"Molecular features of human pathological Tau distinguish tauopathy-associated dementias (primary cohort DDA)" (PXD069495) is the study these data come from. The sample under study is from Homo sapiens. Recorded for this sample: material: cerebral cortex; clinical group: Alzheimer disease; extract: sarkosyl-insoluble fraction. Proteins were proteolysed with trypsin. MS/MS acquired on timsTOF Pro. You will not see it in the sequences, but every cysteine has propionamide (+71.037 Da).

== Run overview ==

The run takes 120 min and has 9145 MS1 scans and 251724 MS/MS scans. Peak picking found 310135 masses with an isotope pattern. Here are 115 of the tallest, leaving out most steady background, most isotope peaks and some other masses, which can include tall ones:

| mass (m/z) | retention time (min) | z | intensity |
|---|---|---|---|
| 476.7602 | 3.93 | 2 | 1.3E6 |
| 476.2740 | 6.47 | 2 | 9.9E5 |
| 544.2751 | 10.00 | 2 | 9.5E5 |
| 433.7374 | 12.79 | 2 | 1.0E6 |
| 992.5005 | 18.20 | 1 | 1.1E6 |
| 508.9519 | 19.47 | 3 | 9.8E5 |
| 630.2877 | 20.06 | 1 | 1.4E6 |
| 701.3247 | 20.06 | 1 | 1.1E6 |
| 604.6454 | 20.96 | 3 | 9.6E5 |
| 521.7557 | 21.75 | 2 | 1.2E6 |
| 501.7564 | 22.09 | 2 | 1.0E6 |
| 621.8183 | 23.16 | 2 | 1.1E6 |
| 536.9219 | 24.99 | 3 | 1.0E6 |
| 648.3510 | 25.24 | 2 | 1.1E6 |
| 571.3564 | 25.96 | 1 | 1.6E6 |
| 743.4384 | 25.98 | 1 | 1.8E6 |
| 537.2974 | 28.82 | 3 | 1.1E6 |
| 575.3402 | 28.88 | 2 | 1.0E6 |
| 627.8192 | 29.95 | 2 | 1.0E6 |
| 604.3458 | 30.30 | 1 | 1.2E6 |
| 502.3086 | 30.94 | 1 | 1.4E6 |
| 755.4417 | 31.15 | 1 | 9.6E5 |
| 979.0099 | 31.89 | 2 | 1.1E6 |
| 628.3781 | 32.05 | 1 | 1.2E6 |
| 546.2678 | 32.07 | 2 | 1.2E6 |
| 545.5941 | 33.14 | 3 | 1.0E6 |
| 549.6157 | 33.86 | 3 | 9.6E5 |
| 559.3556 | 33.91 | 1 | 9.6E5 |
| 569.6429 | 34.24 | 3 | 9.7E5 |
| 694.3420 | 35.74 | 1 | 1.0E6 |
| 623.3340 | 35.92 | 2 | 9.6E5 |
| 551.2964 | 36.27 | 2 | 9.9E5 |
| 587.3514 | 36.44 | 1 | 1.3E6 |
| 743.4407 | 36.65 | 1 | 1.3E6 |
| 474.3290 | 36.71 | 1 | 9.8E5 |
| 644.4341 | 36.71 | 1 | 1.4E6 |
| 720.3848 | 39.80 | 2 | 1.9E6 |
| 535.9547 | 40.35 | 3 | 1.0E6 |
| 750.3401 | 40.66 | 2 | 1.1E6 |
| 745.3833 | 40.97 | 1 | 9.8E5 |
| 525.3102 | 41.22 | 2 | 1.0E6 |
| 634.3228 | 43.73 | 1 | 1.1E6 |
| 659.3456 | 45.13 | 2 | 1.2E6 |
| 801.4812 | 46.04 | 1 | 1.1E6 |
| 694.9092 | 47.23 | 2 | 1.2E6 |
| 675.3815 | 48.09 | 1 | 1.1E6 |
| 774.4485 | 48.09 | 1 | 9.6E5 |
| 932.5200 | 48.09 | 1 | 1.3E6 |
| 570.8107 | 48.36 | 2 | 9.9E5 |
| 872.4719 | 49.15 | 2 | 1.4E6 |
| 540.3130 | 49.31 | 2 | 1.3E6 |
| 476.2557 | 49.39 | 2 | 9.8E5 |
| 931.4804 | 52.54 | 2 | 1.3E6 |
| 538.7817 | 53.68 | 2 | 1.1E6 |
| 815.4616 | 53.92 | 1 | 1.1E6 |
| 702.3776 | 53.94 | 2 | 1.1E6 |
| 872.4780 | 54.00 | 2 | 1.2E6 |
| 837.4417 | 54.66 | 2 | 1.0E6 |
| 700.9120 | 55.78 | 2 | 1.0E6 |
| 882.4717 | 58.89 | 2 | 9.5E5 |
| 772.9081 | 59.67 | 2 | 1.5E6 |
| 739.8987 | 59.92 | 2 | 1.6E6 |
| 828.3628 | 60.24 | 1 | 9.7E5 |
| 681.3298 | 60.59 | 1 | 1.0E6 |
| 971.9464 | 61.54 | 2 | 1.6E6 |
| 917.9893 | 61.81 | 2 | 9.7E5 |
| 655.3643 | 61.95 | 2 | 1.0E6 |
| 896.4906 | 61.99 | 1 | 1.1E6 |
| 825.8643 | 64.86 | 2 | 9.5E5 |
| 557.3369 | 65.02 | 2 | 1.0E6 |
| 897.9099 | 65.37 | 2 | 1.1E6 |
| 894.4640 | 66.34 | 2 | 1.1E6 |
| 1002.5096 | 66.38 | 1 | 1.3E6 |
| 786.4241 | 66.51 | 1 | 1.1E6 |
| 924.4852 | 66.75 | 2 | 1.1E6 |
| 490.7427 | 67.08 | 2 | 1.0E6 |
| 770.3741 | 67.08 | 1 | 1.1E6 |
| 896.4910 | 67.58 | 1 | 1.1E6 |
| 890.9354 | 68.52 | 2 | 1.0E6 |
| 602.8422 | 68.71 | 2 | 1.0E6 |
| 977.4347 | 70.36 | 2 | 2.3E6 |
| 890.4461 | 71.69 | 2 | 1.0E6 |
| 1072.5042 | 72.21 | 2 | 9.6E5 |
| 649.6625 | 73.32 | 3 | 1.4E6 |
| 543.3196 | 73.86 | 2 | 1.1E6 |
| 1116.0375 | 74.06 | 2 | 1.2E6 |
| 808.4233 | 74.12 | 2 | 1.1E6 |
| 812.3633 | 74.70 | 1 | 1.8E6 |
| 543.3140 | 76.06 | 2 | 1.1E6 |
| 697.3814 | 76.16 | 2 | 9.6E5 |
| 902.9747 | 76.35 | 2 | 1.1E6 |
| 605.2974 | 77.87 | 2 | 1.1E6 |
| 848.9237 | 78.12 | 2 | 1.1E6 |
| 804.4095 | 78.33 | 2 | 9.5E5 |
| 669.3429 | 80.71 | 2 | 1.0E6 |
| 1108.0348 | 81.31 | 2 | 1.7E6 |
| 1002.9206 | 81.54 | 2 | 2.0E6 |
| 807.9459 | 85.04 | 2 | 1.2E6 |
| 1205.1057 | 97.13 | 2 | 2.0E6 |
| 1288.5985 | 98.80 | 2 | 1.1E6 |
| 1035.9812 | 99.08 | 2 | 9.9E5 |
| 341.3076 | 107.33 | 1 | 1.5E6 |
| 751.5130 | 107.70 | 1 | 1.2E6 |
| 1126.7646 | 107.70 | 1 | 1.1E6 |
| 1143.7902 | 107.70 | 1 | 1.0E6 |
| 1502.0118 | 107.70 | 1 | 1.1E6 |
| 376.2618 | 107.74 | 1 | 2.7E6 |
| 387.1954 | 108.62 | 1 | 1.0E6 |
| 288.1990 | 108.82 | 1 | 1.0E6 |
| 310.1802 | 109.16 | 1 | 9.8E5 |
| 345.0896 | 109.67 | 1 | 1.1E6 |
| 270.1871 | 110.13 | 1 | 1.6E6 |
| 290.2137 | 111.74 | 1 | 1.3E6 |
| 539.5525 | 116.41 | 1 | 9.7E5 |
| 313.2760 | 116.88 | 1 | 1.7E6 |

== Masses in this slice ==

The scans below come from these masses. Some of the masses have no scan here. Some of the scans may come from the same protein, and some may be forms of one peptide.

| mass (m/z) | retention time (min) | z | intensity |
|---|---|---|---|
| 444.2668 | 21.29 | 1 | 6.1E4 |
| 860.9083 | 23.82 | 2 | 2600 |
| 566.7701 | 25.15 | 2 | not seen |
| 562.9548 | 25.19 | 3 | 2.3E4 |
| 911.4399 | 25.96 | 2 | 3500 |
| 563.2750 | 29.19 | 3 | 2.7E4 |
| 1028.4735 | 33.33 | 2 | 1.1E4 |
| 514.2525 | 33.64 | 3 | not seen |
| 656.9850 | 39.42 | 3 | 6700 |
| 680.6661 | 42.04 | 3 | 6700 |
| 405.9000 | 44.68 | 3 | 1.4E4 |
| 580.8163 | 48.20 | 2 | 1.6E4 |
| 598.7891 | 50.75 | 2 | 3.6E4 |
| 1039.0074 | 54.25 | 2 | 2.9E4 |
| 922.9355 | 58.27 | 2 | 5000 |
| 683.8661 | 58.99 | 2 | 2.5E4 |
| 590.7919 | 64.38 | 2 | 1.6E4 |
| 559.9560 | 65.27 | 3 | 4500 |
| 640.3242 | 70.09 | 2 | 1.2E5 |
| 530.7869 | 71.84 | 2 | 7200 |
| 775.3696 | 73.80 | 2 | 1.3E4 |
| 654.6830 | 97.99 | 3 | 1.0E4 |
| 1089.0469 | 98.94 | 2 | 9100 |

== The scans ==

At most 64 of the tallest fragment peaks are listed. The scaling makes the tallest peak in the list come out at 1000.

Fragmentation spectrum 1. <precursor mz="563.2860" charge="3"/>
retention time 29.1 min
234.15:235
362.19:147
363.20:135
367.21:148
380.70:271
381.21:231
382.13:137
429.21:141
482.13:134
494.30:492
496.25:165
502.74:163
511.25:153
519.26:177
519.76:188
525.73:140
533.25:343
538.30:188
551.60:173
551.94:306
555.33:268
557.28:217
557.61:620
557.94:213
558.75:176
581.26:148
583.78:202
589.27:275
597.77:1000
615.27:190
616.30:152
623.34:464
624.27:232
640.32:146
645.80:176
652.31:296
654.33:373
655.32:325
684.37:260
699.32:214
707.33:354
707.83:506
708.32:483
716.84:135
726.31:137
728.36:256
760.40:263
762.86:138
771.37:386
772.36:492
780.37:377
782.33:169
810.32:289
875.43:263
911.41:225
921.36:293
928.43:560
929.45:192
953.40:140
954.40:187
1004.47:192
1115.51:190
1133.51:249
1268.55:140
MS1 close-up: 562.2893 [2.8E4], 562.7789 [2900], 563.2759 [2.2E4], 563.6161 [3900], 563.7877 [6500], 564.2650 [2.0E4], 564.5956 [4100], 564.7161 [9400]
Rank 1: KQQGLEEN[Deamidated]HELFSK [secure, 99%]
Protein: a variant or close relative of Gamma-adducin (ADD3, Q9UEY8)
Ions assigned:
* 234.15 = y2
* 363.20 = y3-18
* 367.21 = b3-18
* 380.70 = y6^2
* 381.21 = y3
* 429.21 = y7-18^2
* 494.30 = y4
* 502.74 = y8^2
* 533.25 = b9^2
* 538.30 = b5-17
* 555.33 = b5
* 557.28 = prec-18^3
* 589.27 = b10-17^2
* 597.77 = b10^2
* 623.34 = y5
* 645.80 = b11-17^2
* 652.31 = y11^2
* 684.37 = b6
* 707.33 = y12-18^2
* 707.83 = y12-17^2
* 760.40 = y6
* 762.86 = b13-17^2
* 771.37 = b13^2
* 780.37 = y13^2
* 875.43 = y7
* 911.41 = b8-17
* 928.43 = b8
* 1004.47 = y8
* 1115.51 = y9-18
* 1133.51 = y9

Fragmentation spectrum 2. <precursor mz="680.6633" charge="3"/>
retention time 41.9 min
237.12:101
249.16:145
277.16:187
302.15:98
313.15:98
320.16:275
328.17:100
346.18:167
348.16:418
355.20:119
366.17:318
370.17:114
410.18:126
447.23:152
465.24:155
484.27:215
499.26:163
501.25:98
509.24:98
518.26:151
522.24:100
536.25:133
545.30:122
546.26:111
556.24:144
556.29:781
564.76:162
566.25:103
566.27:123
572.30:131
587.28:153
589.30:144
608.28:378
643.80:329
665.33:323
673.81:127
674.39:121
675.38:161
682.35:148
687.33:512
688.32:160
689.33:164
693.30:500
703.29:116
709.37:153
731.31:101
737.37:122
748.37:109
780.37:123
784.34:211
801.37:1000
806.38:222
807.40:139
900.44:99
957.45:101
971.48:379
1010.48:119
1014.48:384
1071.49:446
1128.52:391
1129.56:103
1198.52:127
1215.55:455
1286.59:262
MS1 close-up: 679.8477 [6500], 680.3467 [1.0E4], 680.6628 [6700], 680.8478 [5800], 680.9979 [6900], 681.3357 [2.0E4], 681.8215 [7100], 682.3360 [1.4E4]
Rank 1: AFTYTVAASGGGGVNMGSHQK [secure, 99%]
Protein: Gamma-adducin (ADD3, Q9UEY8)
Ions assigned:
* 302.15 = b3-18
* 320.16 = b3
* 348.16 = int(TYT-18)
* 366.17 = int(TYT)
* 465.24 = int(TYTV)
* 499.26 = y4
* 536.25 = y11^2
* 556.29 = y5
* 564.76 = y12^2
* 566.27 = b5-18
* 608.28 = y13^2
* 643.80 = y14^2
* 665.33 = b6-18
* 687.33 = y6
* 784.34 = y7-17
* 801.37 = y7
* 807.40 = b8-18
* 900.44 = y8
* 957.45 = y9
* 1014.48 = y10
* 1071.49 = y11
* 1128.52 = y12
* 1198.52 = y13-17
* 1215.55 = y13
* 1286.59 = y14

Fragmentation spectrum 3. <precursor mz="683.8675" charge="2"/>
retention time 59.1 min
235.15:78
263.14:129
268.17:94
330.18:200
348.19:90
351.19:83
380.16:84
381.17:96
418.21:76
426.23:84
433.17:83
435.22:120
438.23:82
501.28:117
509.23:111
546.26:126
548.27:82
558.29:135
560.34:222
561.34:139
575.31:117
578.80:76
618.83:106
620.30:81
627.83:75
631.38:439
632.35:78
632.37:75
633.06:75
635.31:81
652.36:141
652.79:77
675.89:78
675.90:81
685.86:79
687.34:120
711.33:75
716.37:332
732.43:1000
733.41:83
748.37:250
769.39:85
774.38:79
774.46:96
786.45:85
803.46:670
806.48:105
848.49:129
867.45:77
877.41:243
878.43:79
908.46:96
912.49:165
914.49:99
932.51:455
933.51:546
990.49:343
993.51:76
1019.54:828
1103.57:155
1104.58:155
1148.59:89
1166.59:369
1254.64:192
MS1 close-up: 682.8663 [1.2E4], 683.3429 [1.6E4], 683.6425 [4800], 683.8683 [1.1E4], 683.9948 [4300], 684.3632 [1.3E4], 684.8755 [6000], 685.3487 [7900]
Rank 1: LSFSEATASNLVK [secure, 99%]
Protein: Gamma-adducin (ADD3, Q9UEY8)
Ions assigned:
* 330.18 = b3-18
* 348.19 = b3
* 435.22 = b4
* 501.28 = y10-18^2
* 546.26 = b5-18
* 560.34 = y5
* 631.38 = y6
* 635.31 = b6
* 732.43 = y7
* 786.45 = y8-17
* 803.46 = y8
* 914.49 = y9-18
* 932.51 = y9
* 1019.54 = y10
* 1148.59 = y11-18
* 1166.59 = y11

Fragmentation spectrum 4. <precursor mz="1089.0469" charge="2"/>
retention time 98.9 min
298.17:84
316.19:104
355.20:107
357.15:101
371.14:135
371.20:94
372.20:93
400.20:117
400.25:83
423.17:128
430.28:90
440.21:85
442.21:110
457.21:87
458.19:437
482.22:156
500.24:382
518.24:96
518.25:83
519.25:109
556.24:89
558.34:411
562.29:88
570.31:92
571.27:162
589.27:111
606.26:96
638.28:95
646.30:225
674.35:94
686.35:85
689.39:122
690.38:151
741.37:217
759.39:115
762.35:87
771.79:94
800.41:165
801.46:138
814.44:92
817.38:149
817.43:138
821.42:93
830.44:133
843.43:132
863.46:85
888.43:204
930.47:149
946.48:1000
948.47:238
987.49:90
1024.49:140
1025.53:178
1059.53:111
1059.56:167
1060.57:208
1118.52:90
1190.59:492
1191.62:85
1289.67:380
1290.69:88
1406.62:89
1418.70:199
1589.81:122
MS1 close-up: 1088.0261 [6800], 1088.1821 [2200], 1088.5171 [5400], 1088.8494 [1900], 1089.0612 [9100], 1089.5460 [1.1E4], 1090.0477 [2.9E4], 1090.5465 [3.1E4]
Rank 1: STITDAGLEVMLEQMQGVVR [secure, 99%]
Protein: F-box/LRR-repeat protein 16 (FBXL16, Q8N461)
Ions assigned:
* 430.28 = y4
* 500.24 = b5-18
* 518.24 = b5
* 558.34 = y5
* 571.27 = b6-18
* 589.27 = b6
* 646.30 = b7
* 689.39 = y6
* 741.37 = b8-18
* 759.39 = b8
* 800.41 = y7-17
* 817.43 = y7
* 821.42 = y15-18^2
* 830.44 = y15^2
* 888.43 = b9
* 946.48 = y8
* 987.49 = b10
* 1059.56 = y9
* 1118.52 = b11
* 1190.59 = y10
* 1289.67 = y11
* 1418.70 = y12

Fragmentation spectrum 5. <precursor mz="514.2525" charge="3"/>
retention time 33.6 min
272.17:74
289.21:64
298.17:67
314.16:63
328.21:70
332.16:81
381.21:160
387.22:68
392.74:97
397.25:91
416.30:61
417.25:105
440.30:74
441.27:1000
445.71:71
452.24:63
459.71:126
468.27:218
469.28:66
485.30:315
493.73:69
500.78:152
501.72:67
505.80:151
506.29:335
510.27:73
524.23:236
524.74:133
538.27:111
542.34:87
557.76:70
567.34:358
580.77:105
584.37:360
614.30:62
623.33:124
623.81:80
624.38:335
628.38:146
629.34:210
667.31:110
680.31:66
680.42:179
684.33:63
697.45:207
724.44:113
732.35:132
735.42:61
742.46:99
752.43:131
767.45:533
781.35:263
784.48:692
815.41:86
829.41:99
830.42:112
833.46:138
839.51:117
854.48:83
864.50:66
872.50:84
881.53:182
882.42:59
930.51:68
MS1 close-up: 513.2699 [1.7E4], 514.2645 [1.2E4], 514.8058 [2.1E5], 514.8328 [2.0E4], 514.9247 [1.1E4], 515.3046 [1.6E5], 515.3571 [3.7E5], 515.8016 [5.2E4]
Rank 1: QQGLEE[Dehydrated]NHELFSK [outside chance, 20%]; QQGLE[Dehydrated]ENHELFSK [outside chance, 15%]
Protein: a variant or close relative of Gamma-adducin (ADD3, Q9UEY8), if the peptide is right
Ions assigned (best match):
* 381.21 = y3
* 459.71 = b8^2
* 524.23 = b9^2
* 538.27 = b5-18
* 557.76 = y9^2
* 580.77 = b10^2
* 614.30 = y10^2
* 623.33 = y5
* 667.31 = b6
* 781.35 = b7

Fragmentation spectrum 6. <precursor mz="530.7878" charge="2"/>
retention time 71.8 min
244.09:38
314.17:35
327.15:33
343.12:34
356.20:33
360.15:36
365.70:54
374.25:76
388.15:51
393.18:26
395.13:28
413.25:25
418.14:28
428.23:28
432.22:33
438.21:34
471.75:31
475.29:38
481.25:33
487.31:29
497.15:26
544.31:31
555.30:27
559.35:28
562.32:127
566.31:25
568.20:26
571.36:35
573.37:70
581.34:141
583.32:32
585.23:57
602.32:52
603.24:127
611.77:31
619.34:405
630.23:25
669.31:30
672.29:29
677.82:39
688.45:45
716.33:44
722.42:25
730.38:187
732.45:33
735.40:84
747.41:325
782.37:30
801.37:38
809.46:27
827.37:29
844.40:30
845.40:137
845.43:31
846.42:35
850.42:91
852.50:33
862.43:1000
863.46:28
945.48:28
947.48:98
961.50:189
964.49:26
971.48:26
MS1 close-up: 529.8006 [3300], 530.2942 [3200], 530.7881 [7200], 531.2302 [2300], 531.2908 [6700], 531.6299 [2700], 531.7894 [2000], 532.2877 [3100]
Rank 1: VVDQGSTNLK [secure, 99%]
Protein: Gamma-adducin (ADD3, Q9UEY8)
Ions assigned:
* 314.17 = b3
* 360.15 = int(GSTN)
* 374.25 = y3
* 475.29 = y4
* 481.25 = y9^2
* 544.31 = y5-18
* 562.32 = y5
* 602.32 = y6-17
* 619.34 = y6
* 669.31 = b7-18
* 730.38 = y7-17
* 747.41 = y7
* 801.37 = b8
* 844.40 = y8-18
* 845.40 = y8-17
* 862.43 = y8
* 961.50 = y9

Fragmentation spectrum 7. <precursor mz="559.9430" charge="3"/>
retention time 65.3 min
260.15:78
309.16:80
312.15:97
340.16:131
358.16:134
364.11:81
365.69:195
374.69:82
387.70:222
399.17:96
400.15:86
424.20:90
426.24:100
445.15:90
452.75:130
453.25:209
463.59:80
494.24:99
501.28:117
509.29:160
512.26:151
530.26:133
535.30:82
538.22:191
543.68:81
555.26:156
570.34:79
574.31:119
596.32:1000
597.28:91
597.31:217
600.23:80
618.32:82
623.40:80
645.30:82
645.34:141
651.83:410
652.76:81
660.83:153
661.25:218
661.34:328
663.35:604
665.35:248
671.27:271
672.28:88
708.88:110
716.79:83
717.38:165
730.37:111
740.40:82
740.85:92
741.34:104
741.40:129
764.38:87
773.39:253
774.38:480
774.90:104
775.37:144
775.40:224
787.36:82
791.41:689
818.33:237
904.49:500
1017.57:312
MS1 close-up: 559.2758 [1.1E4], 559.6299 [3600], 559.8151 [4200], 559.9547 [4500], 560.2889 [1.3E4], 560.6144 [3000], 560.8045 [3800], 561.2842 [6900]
Rank 1: EDLECLIQEQMKK [secure, 99%]
Protein: Gamma-adducin (ADD3, Q9UEY8)
Ions assigned:
* 340.16 = b3-18
* 358.16 = b3
* 387.70 = y6-17^2
* 452.75 = y7^2
* 509.29 = y8^2
* 530.26 = int(LECL)
* 596.32 = y9^2
* 645.34 = y5-18
* 651.83 = y10-18^2
* 660.83 = y10^2
* 661.25 = b5
* 663.35 = y5
* 717.38 = y11^2
* 773.39 = y6-18
* 774.38 = y6-17
* 774.90 = y12^2
* 791.41 = y6
* 904.49 = y7
* 1017.57 = y8

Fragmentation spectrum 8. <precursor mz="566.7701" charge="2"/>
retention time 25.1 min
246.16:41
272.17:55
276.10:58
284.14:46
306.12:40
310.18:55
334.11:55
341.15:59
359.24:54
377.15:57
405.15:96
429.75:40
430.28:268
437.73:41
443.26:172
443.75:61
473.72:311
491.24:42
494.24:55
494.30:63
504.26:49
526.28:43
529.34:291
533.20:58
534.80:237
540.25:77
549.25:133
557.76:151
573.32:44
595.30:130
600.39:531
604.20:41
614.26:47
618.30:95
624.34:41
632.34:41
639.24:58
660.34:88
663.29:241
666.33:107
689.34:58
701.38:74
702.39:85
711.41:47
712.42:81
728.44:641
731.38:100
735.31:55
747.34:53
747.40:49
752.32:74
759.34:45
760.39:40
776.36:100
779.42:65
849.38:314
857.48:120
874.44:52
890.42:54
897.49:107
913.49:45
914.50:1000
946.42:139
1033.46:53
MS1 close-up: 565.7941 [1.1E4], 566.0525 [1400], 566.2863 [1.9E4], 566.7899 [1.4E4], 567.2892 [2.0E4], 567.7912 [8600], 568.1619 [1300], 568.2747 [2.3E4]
Rank 1: EENHELFSK [uncertain, 55%]
Protein: Gamma-adducin (ADD3, Q9UEY8), if the peptide is right
Ions assigned:
* 437.73 = y7^2
* 494.30 = y4
* 557.76 = prec-18^2
* 639.24 = b5
* 752.32 = b6
* 760.39 = y6
* 874.44 = y7

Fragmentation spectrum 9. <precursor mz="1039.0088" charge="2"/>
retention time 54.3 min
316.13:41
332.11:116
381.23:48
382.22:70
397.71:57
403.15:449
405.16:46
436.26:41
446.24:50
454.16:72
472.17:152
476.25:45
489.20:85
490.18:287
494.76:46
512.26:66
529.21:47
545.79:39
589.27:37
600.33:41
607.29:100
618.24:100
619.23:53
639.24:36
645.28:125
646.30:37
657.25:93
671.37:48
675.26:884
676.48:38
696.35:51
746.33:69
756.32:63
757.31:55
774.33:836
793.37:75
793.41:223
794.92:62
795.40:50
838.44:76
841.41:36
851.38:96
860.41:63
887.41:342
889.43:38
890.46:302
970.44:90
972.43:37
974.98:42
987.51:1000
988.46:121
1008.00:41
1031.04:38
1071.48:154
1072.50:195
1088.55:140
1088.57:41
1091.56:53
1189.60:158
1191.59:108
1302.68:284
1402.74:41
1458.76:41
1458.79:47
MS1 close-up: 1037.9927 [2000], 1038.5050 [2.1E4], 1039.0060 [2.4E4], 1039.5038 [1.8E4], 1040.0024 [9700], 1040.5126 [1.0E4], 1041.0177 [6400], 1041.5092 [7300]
Rank 1: [Carbamyl]-SSDASQGVITTPPPPSMPHK [uncertain, 60%]
Protein: Gamma-adducin (ADD3, Q9UEY8), if the peptide is right
Ions assigned:
* 316.13 = int(PSM)
* 381.23 = y3
* 476.25 = int(PPPPS)
* 512.26 = y4
* 607.29 = int(PPPPSM)
* 619.23 = b6
* 696.35 = y6
* 757.31 = b8-18
* 793.41 = y7
* 890.46 = y8
* 972.43 = b10-17
* 987.51 = y9
* 1072.50 = b11-18
* 1088.55 = y10
* 1189.60 = y11
* 1302.68 = y12
* 1458.79 = y14

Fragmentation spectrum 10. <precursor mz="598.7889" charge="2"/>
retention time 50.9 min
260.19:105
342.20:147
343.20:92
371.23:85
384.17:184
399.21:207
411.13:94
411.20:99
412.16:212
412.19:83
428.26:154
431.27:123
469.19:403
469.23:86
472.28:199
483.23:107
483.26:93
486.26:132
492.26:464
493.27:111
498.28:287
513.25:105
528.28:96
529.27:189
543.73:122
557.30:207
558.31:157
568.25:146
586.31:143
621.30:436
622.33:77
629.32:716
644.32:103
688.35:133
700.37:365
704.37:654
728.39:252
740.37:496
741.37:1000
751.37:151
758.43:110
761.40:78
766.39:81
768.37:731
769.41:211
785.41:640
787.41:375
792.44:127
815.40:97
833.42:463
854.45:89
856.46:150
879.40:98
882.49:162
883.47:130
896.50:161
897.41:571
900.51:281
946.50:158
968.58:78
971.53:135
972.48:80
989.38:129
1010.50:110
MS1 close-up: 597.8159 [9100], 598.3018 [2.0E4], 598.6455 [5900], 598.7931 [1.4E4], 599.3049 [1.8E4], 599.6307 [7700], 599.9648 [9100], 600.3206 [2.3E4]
Rank 1: GEIEFEGLM[Oxidation]R [secure, 99%]
Protein: Gamma-adducin (ADD3, Q9UEY8)
Ions assigned:
* 428.26 = y4-64
* 492.26 = y4
* 557.30 = y5-64
* 621.30 = y5
* 704.37 = y6-64
* 768.37 = y6
* 833.42 = y7-64
* 879.40 = y7-18
* 897.41 = y7
* 946.50 = y8-64
* 1010.50 = y8

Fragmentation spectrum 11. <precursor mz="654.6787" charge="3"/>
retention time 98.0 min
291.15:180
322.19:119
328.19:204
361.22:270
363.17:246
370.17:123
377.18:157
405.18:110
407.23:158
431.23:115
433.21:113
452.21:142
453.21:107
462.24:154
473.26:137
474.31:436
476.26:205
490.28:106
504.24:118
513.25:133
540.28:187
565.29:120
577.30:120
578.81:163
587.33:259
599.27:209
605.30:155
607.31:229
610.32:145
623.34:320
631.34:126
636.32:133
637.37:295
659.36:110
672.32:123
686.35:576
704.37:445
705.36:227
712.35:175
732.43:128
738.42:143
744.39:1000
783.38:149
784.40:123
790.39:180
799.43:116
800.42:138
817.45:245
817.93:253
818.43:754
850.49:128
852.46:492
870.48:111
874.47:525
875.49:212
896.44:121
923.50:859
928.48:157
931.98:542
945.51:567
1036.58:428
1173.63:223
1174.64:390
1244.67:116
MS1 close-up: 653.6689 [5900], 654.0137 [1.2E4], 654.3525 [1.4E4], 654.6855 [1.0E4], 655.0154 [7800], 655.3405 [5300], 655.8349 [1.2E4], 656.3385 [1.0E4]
Rank 1: VDLFGWAHLANTYISVR [secure, 99%]
Protein: Gamma-adducin (ADD3, Q9UEY8)
Ions assigned:
* 328.19 = b3
* 361.22 = y3
* 433.21 = int(DLFG)
* 474.31 = y4
* 578.81 = y10-17^2
* 587.33 = y10^2
* 637.37 = y5
* 738.42 = y6
* 744.39 = y13^2
* 817.93 = y14^2
* 852.46 = y7
* 874.47 = y15^2
* 923.50 = y8
* 931.98 = y16^2
* 1036.58 = y9
* 1173.63 = y10
* 1244.67 = y11

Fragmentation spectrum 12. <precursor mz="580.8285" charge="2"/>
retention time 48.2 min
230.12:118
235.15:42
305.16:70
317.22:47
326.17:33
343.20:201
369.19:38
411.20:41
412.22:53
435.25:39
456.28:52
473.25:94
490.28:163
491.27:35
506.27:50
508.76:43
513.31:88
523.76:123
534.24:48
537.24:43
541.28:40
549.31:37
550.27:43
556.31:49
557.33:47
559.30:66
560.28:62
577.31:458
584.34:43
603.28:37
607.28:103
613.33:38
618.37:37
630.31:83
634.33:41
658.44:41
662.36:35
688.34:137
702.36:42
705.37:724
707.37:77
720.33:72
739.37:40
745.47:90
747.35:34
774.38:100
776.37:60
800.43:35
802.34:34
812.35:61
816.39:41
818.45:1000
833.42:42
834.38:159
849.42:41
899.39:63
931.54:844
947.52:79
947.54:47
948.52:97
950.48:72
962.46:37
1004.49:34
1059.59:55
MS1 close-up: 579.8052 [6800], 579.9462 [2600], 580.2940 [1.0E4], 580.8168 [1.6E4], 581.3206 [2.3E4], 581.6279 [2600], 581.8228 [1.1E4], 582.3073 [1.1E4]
Rank 1: TQILQSPAFR [secure, 99%]
Protein: Gamma-adducin (ADD3, Q9UEY8)
Ions assigned:
* 230.12 = b2
* 305.16 = y2-17
* 326.17 = b3-17
* 343.20 = b3
* 456.28 = b4
* 473.25 = y4-17
* 490.28 = y4
* 559.30 = y5-18
* 560.28 = y5-17
* 577.31 = y5
* 584.34 = b5
* 688.34 = y6-17
* 705.37 = y6
* 800.43 = y7-18
* 818.45 = y7
* 931.54 = y8
* 1059.59 = y9

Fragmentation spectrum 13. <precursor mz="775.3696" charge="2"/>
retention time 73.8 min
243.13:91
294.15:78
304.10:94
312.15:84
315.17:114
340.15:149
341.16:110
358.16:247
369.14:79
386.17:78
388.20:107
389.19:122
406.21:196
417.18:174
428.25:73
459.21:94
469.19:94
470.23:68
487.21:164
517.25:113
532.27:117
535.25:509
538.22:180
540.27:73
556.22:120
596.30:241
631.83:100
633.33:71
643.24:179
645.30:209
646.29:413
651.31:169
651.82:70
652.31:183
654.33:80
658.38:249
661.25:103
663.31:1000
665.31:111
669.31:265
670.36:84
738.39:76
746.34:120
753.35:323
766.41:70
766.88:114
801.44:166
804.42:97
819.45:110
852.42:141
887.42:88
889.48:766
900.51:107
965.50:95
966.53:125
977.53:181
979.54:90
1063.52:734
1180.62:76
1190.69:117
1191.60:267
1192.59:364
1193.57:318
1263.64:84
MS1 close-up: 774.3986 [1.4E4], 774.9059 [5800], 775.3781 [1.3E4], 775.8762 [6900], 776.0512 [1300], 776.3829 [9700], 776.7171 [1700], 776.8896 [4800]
Relative to scan 7, this peptide measures about 128.08 Da lighter. The peaks in common include scan 7's b3 and b5. Shifted by that mass, divided by the ion's charge: that scan's y5 to 535.25 (y4 here), y6 to 663.31 (y5 here), y8 to 889.48 (y7 here), y9^2 to 532.27 (y8^2 here).
Rank 1: EDLECLIQEQMK [secure, 99%]
Protein: Gamma-adducin (ADD3, Q9UEY8)
Ions assigned:
* 243.13 = int(LE)
* 304.10 = int(EC)
* 340.15 = b3-18
* 358.16 = b3
* 386.17 = int(QEQ)
* 388.20 = y3-18
* 389.19 = y3-17
* 406.21 = y3
* 417.18 = int(LEC)
* 459.21 = a4
* 469.19 = b4-18
* 487.21 = b4
* 517.25 = y4-18
* 532.27 = y8^2
* 535.25 = y4
* 643.24 = b5-18
* 645.30 = y5-18
* 646.29 = y5-17
* 661.25 = b5
* 663.31 = y5
* 887.42 = b7
* 889.48 = y7
* 1063.52 = y8
* 1192.59 = y9

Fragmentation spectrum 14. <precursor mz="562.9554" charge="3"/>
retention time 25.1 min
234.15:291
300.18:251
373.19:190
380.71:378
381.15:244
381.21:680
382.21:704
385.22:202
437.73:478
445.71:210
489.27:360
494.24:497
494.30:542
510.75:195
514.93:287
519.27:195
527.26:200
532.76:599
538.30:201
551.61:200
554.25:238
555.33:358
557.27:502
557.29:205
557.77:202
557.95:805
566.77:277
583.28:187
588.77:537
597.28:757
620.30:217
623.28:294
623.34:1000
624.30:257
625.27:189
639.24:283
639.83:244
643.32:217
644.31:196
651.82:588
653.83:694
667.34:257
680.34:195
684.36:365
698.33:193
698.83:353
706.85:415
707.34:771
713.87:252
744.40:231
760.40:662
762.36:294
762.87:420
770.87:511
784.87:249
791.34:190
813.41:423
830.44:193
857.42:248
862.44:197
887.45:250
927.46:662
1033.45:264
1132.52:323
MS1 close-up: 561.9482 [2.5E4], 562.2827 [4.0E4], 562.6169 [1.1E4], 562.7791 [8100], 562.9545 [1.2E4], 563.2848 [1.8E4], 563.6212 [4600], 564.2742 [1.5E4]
Against scan 1, this peptide measures about 0.99 Da lighter. The peaks in common include scan 1's b5, b6, y2, y3, y4, y5, y6 and y6^2. Shifted by that mass, divided by the ion's charge: scan 1's b8 to 927.46, b9^2 to 532.76, b10^2 to 597.28, b13^2 to 770.87, y9 to 1132.52.
Rank 1: KQQGLEENHELFSK [secure, 99%]
Protein: a variant or close relative of Gamma-adducin (ADD3, Q9UEY8)
Ions assigned:
* 234.15 = y2
* 380.71 = y6^2
* 381.15 = int(ENH)
* 381.21 = y3
* 385.22 = b3
* 437.73 = y7^2
* 494.24 = int(NHEL)
* 494.30 = y4
* 532.76 = b9^2
* 538.30 = b5-17
* 555.33 = b5
* 557.27 = prec-17^3
* 557.77 = y9-18^2
* 566.77 = y9^2
* 588.77 = b10-17^2
* 597.28 = b10^2
* 623.34 = y5
* 643.32 = y11-17^2
* 651.82 = y11^2
* 653.83 = b11^2
* 667.34 = b6-17
* 684.36 = b6
* 706.85 = y12-18^2
* 707.34 = y12-17^2
* 760.40 = y6
* 762.36 = b13-17^2
* 762.87 = b13-17^2 13C
* 770.87 = b13^2
* 813.41 = b7
* 857.42 = y7-17
* 927.46 = b8
* 1132.52 = y9

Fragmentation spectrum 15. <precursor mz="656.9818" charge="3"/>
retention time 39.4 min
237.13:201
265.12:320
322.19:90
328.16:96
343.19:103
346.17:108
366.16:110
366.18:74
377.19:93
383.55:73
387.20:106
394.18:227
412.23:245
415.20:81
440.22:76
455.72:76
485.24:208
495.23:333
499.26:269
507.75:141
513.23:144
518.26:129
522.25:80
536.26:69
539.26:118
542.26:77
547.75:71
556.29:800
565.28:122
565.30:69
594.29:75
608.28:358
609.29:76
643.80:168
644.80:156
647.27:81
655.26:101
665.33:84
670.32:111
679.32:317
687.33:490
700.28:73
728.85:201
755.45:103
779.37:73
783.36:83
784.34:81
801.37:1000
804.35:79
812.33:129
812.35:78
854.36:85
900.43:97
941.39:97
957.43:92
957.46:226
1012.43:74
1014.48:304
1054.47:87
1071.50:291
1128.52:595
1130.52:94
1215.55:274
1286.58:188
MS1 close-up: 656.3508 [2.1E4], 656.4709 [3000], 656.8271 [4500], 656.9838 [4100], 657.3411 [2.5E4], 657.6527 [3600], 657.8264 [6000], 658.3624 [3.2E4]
Against scan 2, this peptide measures about 71.04 Da lighter. The peaks in common include that scan's y10, y11, y11^2, y12, y13, y13^2, y14 and y14^2.
Rank 1: FTYTVAASGGGGVNMGSHQK [secure, 99%]
Protein: Gamma-adducin (ADD3, Q9UEY8)
Ions assigned:
* 265.12 = int(TY)
* 328.16 = int(GGVN)
* 394.18 = b3-18
* 412.23 = y3
* 485.24 = a4
* 495.23 = b4-18
* 499.26 = y4
* 507.75 = y10^2
* 513.23 = b4
* 536.26 = y11^2
* 539.26 = y5-17
* 556.29 = y5
* 594.29 = b5-18
* 608.28 = y13^2
* 643.80 = y14^2
* 665.33 = b6-18
* 670.32 = y15-18^2
* 679.32 = y15^2
* 687.33 = y6
* 728.85 = y16^2
* 779.37 = y17^2
* 783.36 = y7-18
* 784.34 = y7-17
* 801.37 = y7
* 900.43 = y8
* 957.46 = y9
* 1014.48 = y10
* 1054.47 = y11-17
* 1071.50 = y11
* 1128.52 = y12
* 1215.55 = y13
* 1286.58 = y14

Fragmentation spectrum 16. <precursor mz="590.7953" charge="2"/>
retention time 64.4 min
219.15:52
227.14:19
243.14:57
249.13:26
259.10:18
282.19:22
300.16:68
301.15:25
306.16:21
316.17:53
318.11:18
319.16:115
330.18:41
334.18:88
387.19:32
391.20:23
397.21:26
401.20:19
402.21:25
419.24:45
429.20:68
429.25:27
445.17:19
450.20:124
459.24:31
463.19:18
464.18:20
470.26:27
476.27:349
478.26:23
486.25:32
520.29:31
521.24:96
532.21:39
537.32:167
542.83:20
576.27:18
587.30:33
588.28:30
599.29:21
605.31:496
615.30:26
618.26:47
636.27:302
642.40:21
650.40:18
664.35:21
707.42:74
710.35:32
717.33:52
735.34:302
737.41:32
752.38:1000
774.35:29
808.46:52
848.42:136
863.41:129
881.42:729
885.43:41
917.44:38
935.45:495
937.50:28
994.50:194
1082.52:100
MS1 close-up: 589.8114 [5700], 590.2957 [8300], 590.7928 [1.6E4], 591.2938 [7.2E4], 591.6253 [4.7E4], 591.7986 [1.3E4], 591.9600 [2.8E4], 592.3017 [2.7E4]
Compared with scan 10, the neutral mass is about 15.99 Da lighter. Moved by the same mass: that scan's y4 to 476.27, y5 to 605.31, y6 to 752.38, y7 to 881.42, y8 to 994.50.
Rank 1: GEIEFEGLMR [secure, 99%]
Protein: Gamma-adducin (ADD3, Q9UEY8)
Ions assigned:
* 243.14 = int(EI)
* 300.16 = b3
* 306.16 = y2
* 401.20 = a4
* 419.24 = y3
* 429.20 = b4
* 459.24 = y4-17
* 476.27 = y4
* 576.27 = b5
* 587.30 = y5-18
* 588.28 = y5-17
* 605.31 = y5
* 752.38 = y6
* 863.41 = y7-18
* 881.42 = y7
* 994.50 = y8

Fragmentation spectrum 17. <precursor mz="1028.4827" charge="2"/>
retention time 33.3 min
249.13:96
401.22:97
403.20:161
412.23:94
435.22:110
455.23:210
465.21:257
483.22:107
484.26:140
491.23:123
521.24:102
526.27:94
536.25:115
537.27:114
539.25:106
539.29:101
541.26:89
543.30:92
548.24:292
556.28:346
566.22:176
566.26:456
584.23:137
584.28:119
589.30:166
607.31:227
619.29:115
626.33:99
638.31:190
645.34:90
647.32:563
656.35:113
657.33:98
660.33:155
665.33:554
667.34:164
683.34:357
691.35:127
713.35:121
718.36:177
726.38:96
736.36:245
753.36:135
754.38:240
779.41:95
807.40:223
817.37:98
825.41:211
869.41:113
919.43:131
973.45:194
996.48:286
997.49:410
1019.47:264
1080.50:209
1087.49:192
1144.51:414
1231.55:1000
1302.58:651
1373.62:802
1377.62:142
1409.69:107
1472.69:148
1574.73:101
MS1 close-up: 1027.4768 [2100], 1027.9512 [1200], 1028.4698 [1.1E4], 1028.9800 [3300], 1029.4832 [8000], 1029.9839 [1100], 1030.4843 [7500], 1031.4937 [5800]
Compared with scan 2, this peptide measures about 15.98 Da heavier. Recurring here: that scan's y5. Moved by the same mass: scan 2's y9 to 973.45, y11 to 1087.49, y12 to 1144.51, y13 to 1231.55, y14 to 1302.58.
Rank 1: AFTYTVAASGGGGVNM[Oxidation]GSHQK [secure, 99%]
Protein: Gamma-adducin (ADD3, Q9UEY8)
Ions assigned:
* 412.23 = y3
* 435.22 = int(YTVA)
* 455.23 = a4
* 465.21 = b4-18
* 483.22 = b4
* 539.25 = y5-17
* 556.28 = y5
* 566.26 = b5-18
* 584.28 = b5
* 665.33 = b6-18
* 683.34 = b6
* 726.38 = a7
* 736.36 = b7-18
* 753.36 = y7-64
* 754.38 = b7
* 807.40 = b8-18
* 817.37 = y7
* 825.41 = b8
* 919.43 = y19^2
* 973.45 = y9
* 996.48 = prec-64^2
* 1019.47 = prec-18^2
* 1087.49 = y11
* 1144.51 = y12
* 1231.55 = y13
* 1302.58 = y14
* 1373.62 = y15
* 1472.69 = y16

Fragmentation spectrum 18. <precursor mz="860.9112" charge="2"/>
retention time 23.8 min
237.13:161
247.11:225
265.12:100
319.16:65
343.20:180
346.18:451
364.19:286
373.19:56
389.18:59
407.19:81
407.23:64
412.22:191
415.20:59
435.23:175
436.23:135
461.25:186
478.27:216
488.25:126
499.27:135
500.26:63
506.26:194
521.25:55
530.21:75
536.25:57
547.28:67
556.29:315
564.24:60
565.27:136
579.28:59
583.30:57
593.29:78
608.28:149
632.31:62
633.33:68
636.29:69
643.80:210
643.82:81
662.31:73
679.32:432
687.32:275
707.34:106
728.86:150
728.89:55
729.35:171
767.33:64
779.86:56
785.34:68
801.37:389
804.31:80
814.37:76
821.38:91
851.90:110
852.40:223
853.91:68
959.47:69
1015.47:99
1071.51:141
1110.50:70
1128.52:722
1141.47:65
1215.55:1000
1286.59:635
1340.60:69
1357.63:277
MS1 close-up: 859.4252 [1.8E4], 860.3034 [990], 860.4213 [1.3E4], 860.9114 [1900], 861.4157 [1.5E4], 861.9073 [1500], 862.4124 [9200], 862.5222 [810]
Compared with scan 15, this peptide measures about 248.12 Da lighter. Shared peaks include scan 15's y11^2, y12, y13, y13^2, y14, y14^2, y15^2 and y16^2. Moved by the same mass: scan 15's b4 to 265.12 (b2 here).
Rank 1: YTVAASGGGGVNMGSHQK [secure, 99%]
Protein: Gamma-adducin (ADD3, Q9UEY8)
Ions assigned:
* 237.13 = a2
* 247.11 = b2-18
* 265.12 = b2
* 343.20 = int(TVAA)
* 346.18 = b3-18
* 364.19 = b3
* 412.22 = y3
* 435.23 = b4
* 478.27 = a5
* 488.25 = b5-18
* 499.27 = y4
* 506.26 = b5
* 536.25 = y11^2
* 556.29 = y5
* 593.29 = b6
* 608.28 = y13^2
* 632.31 = b7-18
* 643.80 = y14^2
* 679.32 = y15^2
* 687.32 = y6
* 707.34 = b8
* 728.86 = y16^2
* 801.37 = y7
* 821.38 = b10
* 851.90 = prec-18^2
* 852.40 = prec-17^2
* 1071.51 = y11
* 1110.50 = y12-18
* 1128.52 = y12
* 1215.55 = y13
* 1286.59 = y14
* 1340.60 = y15-17
* 1357.63 = y15

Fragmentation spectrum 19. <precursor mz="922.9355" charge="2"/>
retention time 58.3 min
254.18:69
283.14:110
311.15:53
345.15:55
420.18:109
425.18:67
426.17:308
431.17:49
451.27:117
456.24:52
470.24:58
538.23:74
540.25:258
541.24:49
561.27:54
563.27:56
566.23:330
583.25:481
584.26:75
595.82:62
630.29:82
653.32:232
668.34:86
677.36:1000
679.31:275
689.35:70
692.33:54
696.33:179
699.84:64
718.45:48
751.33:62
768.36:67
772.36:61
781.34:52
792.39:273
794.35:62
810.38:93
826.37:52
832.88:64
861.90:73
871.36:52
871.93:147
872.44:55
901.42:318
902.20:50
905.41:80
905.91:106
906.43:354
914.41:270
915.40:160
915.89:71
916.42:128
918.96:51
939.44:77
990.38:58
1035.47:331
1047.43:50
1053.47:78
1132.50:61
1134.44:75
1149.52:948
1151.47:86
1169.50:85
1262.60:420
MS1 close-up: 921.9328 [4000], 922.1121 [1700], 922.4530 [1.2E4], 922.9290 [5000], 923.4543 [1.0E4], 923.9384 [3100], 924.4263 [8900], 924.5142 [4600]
Rank 1: YFDR[Deamidated]INENDPEYIR [probable, 90%]
Protein: Gamma-adducin (ADD3, Q9UEY8)
Ions assigned:
* 283.14 = a2
* 426.17 = b3
* 451.27 = y3
* 566.23 = b4-17
* 583.25 = b4
* 668.34 = a5
* 677.36 = y5
* 679.31 = b5-17
* 696.33 = b5
* 792.39 = y6
* 810.38 = b6
* 832.88 = y13-17^2
* 906.43 = y7
* 914.41 = prec-17^2
* 1035.47 = y8
* 1053.47 = b8
* 1132.50 = y9-17
* 1149.52 = y9
* 1151.47 = b9-17
* 1262.60 = y10

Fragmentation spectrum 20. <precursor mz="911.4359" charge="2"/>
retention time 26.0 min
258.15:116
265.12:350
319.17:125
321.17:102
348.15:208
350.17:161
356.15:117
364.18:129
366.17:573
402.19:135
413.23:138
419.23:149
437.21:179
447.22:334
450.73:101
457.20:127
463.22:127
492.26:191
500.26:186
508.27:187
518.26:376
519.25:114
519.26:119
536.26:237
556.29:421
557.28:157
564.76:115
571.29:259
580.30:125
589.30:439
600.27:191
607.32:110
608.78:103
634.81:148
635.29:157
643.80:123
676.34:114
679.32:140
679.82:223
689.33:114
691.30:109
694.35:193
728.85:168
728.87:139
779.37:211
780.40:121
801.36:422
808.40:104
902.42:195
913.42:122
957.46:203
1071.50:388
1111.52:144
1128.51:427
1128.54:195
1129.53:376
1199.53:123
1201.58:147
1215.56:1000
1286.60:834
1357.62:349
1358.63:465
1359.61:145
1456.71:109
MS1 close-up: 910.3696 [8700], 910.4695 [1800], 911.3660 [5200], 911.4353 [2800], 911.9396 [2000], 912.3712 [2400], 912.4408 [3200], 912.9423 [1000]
Against scan 18, this peptide measures about 101.05 Da heavier. The peaks in common include that scan's y11, y12, y13, y14, y14^2, y15, y15^2 and y16^2. Moved by the same mass: that scan's b2 to 366.17 (b3 here), b5 to 607.32 (b6 here), b6 to 694.35 (b7 here), b8 to 808.40 (b9 here).
Rank 1: TYTVAASGGGGVNMGSHQK [secure, 99%]
Protein: Gamma-adducin (ADD3, Q9UEY8)
Ions assigned:
* 258.15 = y2-17
* 265.12 = b2
* 348.15 = b3-18
* 366.17 = b3
* 447.22 = b4-18
* 518.26 = b5-18
* 536.26 = b5
* 556.29 = y5
* 564.76 = y12^2
* 589.30 = b6-18
* 607.32 = b6
* 634.81 = y14-18^2
* 635.29 = y14-17^2
* 643.80 = y14^2
* 676.34 = b7-18
* 679.32 = y15^2
* 679.82 = y15^2 13C
* 694.35 = b7
* 728.85 = y16^2
* 779.37 = y17^2
* 801.36 = y7
* 808.40 = b9
* 902.42 = prec-18^2
* 957.46 = y9
* 1071.50 = y11
* 1111.52 = y12-17
* 1128.51 = y12
* 1215.56 = y13
* 1286.60 = y14
* 1357.62 = y15
* 1358.63 = y15 13C
* 1456.71 = y16

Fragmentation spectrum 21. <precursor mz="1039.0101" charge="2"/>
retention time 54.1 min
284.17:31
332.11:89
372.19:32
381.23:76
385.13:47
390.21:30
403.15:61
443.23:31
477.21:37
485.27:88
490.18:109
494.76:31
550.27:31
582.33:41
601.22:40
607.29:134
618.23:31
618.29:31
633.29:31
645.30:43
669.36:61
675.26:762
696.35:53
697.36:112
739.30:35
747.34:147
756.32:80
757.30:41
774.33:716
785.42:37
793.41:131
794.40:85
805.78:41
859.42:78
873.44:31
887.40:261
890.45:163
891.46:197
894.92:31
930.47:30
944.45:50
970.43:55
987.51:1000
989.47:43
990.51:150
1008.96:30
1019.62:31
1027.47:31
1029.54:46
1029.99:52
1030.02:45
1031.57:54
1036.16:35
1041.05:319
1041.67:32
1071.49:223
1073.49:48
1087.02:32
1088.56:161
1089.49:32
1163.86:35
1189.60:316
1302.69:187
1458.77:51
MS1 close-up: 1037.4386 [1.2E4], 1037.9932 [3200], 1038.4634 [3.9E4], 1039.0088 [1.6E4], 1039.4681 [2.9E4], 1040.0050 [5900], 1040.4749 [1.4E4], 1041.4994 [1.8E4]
Rank 1: [Carbamyl]-SSDASQGVITTPPPPSMPHK [favoured, 80%]
Protein: Gamma-adducin (ADD3, Q9UEY8), if the peptide is right
Ions assigned:
* 284.17 = y2
* 372.19 = int(SQGV)
* 381.23 = y3
* 601.22 = b6-18
* 607.29 = int(PPPPSM)
* 696.35 = y6
* 757.30 = b8-18
* 785.42 = y15-17^2
* 793.41 = y7
* 873.44 = y8-17
* 890.45 = y8
* 930.47 = y18^2
* 987.51 = y9
* 989.47 = b10
* 1029.99 = prec-18^2
* 1073.49 = b11-17
* 1088.56 = y10
* 1189.60 = y11
* 1302.69 = y12
* 1458.77 = y14

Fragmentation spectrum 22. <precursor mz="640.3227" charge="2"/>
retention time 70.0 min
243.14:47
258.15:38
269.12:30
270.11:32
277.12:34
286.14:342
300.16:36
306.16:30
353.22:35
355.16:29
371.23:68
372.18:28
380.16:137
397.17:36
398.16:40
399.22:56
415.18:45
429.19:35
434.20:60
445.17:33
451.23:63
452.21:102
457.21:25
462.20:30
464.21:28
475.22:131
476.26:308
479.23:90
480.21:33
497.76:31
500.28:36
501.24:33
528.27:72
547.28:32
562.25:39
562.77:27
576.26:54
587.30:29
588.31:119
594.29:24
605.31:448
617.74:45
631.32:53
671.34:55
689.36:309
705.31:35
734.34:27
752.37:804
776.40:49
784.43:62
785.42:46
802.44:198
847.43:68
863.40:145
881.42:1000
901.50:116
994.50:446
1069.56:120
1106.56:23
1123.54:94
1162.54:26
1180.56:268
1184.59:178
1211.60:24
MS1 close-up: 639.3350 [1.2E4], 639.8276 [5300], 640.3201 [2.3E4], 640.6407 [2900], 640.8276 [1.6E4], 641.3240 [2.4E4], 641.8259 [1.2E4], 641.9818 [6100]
Relative to scan 16, this peptide measures about 99.05 Da heavier. The peaks in common include that scan's y2, y4, y5, y6, y7 and y8. Moved by the same mass: that scan's b4 to 528.27 (b5 here).
Rank 1: VGEIEFEGLMR [secure, 99%]
Protein: Gamma-adducin (ADD3, Q9UEY8)
Ions assigned:
* 243.14 = int(EI)
* 258.15 = a3
* 277.12 = int(EF)
* 286.14 = b3
* 306.16 = y2
* 371.23 = a4
* 399.22 = b4
* 429.19 = int(GEIE)
* 476.26 = y4
* 497.76 = y8^2
* 528.27 = b5
* 587.30 = y5-18
* 605.31 = y5
* 631.32 = prec-18^2
* 752.37 = y6
* 863.40 = y7-18
* 881.42 = y7
* 994.50 = y8
* 1123.54 = y9
* 1162.54 = y10-18
* 1180.56 = y10

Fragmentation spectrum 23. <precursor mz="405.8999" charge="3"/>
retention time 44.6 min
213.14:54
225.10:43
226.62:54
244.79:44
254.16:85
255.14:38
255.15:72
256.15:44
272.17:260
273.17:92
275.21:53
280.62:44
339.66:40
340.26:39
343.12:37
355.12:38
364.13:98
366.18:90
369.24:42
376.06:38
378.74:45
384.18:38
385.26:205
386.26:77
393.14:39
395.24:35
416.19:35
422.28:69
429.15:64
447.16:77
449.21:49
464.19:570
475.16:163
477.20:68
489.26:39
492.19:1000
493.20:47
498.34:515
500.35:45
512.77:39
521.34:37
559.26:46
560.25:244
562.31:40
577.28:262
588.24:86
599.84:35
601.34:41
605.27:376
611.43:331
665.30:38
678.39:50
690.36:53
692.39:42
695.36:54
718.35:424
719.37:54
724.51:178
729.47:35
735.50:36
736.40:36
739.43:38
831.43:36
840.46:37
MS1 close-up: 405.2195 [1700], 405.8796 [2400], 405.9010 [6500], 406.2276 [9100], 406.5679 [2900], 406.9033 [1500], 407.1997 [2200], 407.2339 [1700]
Rank 1: [Glu->pyro-Glu]-EQDHIIIIPR [favoured, 70%]
Protein: Gamma-adducin (ADD3, Q9UEY8), if the peptide is right
Ions assigned:
* 255.15 = y2-17
* 272.17 = y2
* 355.12 = b3
* 366.18 = int(DHI)
* 385.26 = y3
* 464.19 = a4
* 475.16 = b4-17
* 492.19 = b4
* 498.34 = y4
* 577.28 = a5
* 588.24 = b5-17
* 605.27 = b5
* 611.43 = y5
* 690.36 = a6
* 718.35 = b6
* 724.51 = y6
* 831.43 = b7

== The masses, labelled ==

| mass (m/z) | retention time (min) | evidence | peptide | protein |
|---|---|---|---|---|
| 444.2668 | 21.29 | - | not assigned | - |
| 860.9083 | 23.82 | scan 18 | YTVAASGGGGVNMGSHQK | ADD3 |
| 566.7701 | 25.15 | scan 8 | EENHELFSK (uncertain) | ADD3, if the peptide is right |
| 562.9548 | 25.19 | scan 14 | KQQGLEENHELFSK | a variant or close relative of ADD3 |
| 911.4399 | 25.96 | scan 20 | TYTVAASGGGGVNMGSHQK | ADD3 |
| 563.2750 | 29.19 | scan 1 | KQQGLEEN[Deamidated]HELFSK | a variant or close relative of ADD3 |
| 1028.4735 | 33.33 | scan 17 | AFTYTVAASGGGGVNM[Oxidation]GSHQK | ADD3 |
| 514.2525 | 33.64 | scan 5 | QQGLEE[Dehydrated]NHELFSK (only a guess) | a variant or close relative of ADD3, if the peptide is right |
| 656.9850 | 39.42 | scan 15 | FTYTVAASGGGGVNMGSHQK | ADD3 |
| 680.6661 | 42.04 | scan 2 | AFTYTVAASGGGGVNMGSHQK | ADD3 |
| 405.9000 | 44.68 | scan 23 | [Glu->pyro-Glu]-EQDHIIIIPR (uncertain) | ADD3, if the peptide is right |
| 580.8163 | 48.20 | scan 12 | TQILQSPAFR | ADD3 |
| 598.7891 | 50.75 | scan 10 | GEIEFEGLM[Oxidation]R | ADD3 |
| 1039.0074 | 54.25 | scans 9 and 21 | [Carbamyl]-SSDASQGVITTPPPPSMPHK (uncertain) | ADD3, if the peptide is right |
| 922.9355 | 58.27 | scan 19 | YFDR[Deamidated]INENDPEYIR | ADD3 |
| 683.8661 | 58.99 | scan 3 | LSFSEATASNLVK | ADD3 |
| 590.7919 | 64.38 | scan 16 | GEIEFEGLMR | ADD3 |
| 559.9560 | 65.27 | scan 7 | EDLECLIQEQMKK | ADD3 |
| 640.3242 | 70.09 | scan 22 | VGEIEFEGLMR | ADD3 |
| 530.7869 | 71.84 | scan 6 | VVDQGSTNLK | ADD3 |
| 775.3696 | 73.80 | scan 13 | EDLECLIQEQMK | ADD3 |
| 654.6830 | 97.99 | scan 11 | VDLFGWAHLANTYISVR | ADD3 |
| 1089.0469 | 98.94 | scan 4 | STITDAGLEVMLEQMQGVVR | FBXL16 |

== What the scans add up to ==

- Scans 1, 2, 3, 6, 7, 10, 11, 12, 13, 14, 15, 16, 17, 18, 19, 20 and 22: 14 peptides of Gamma-adducin (ADD3, Q9UEY8) or of its close relatives. Scans 5, 8, 9, 21 and 23 may belong here too.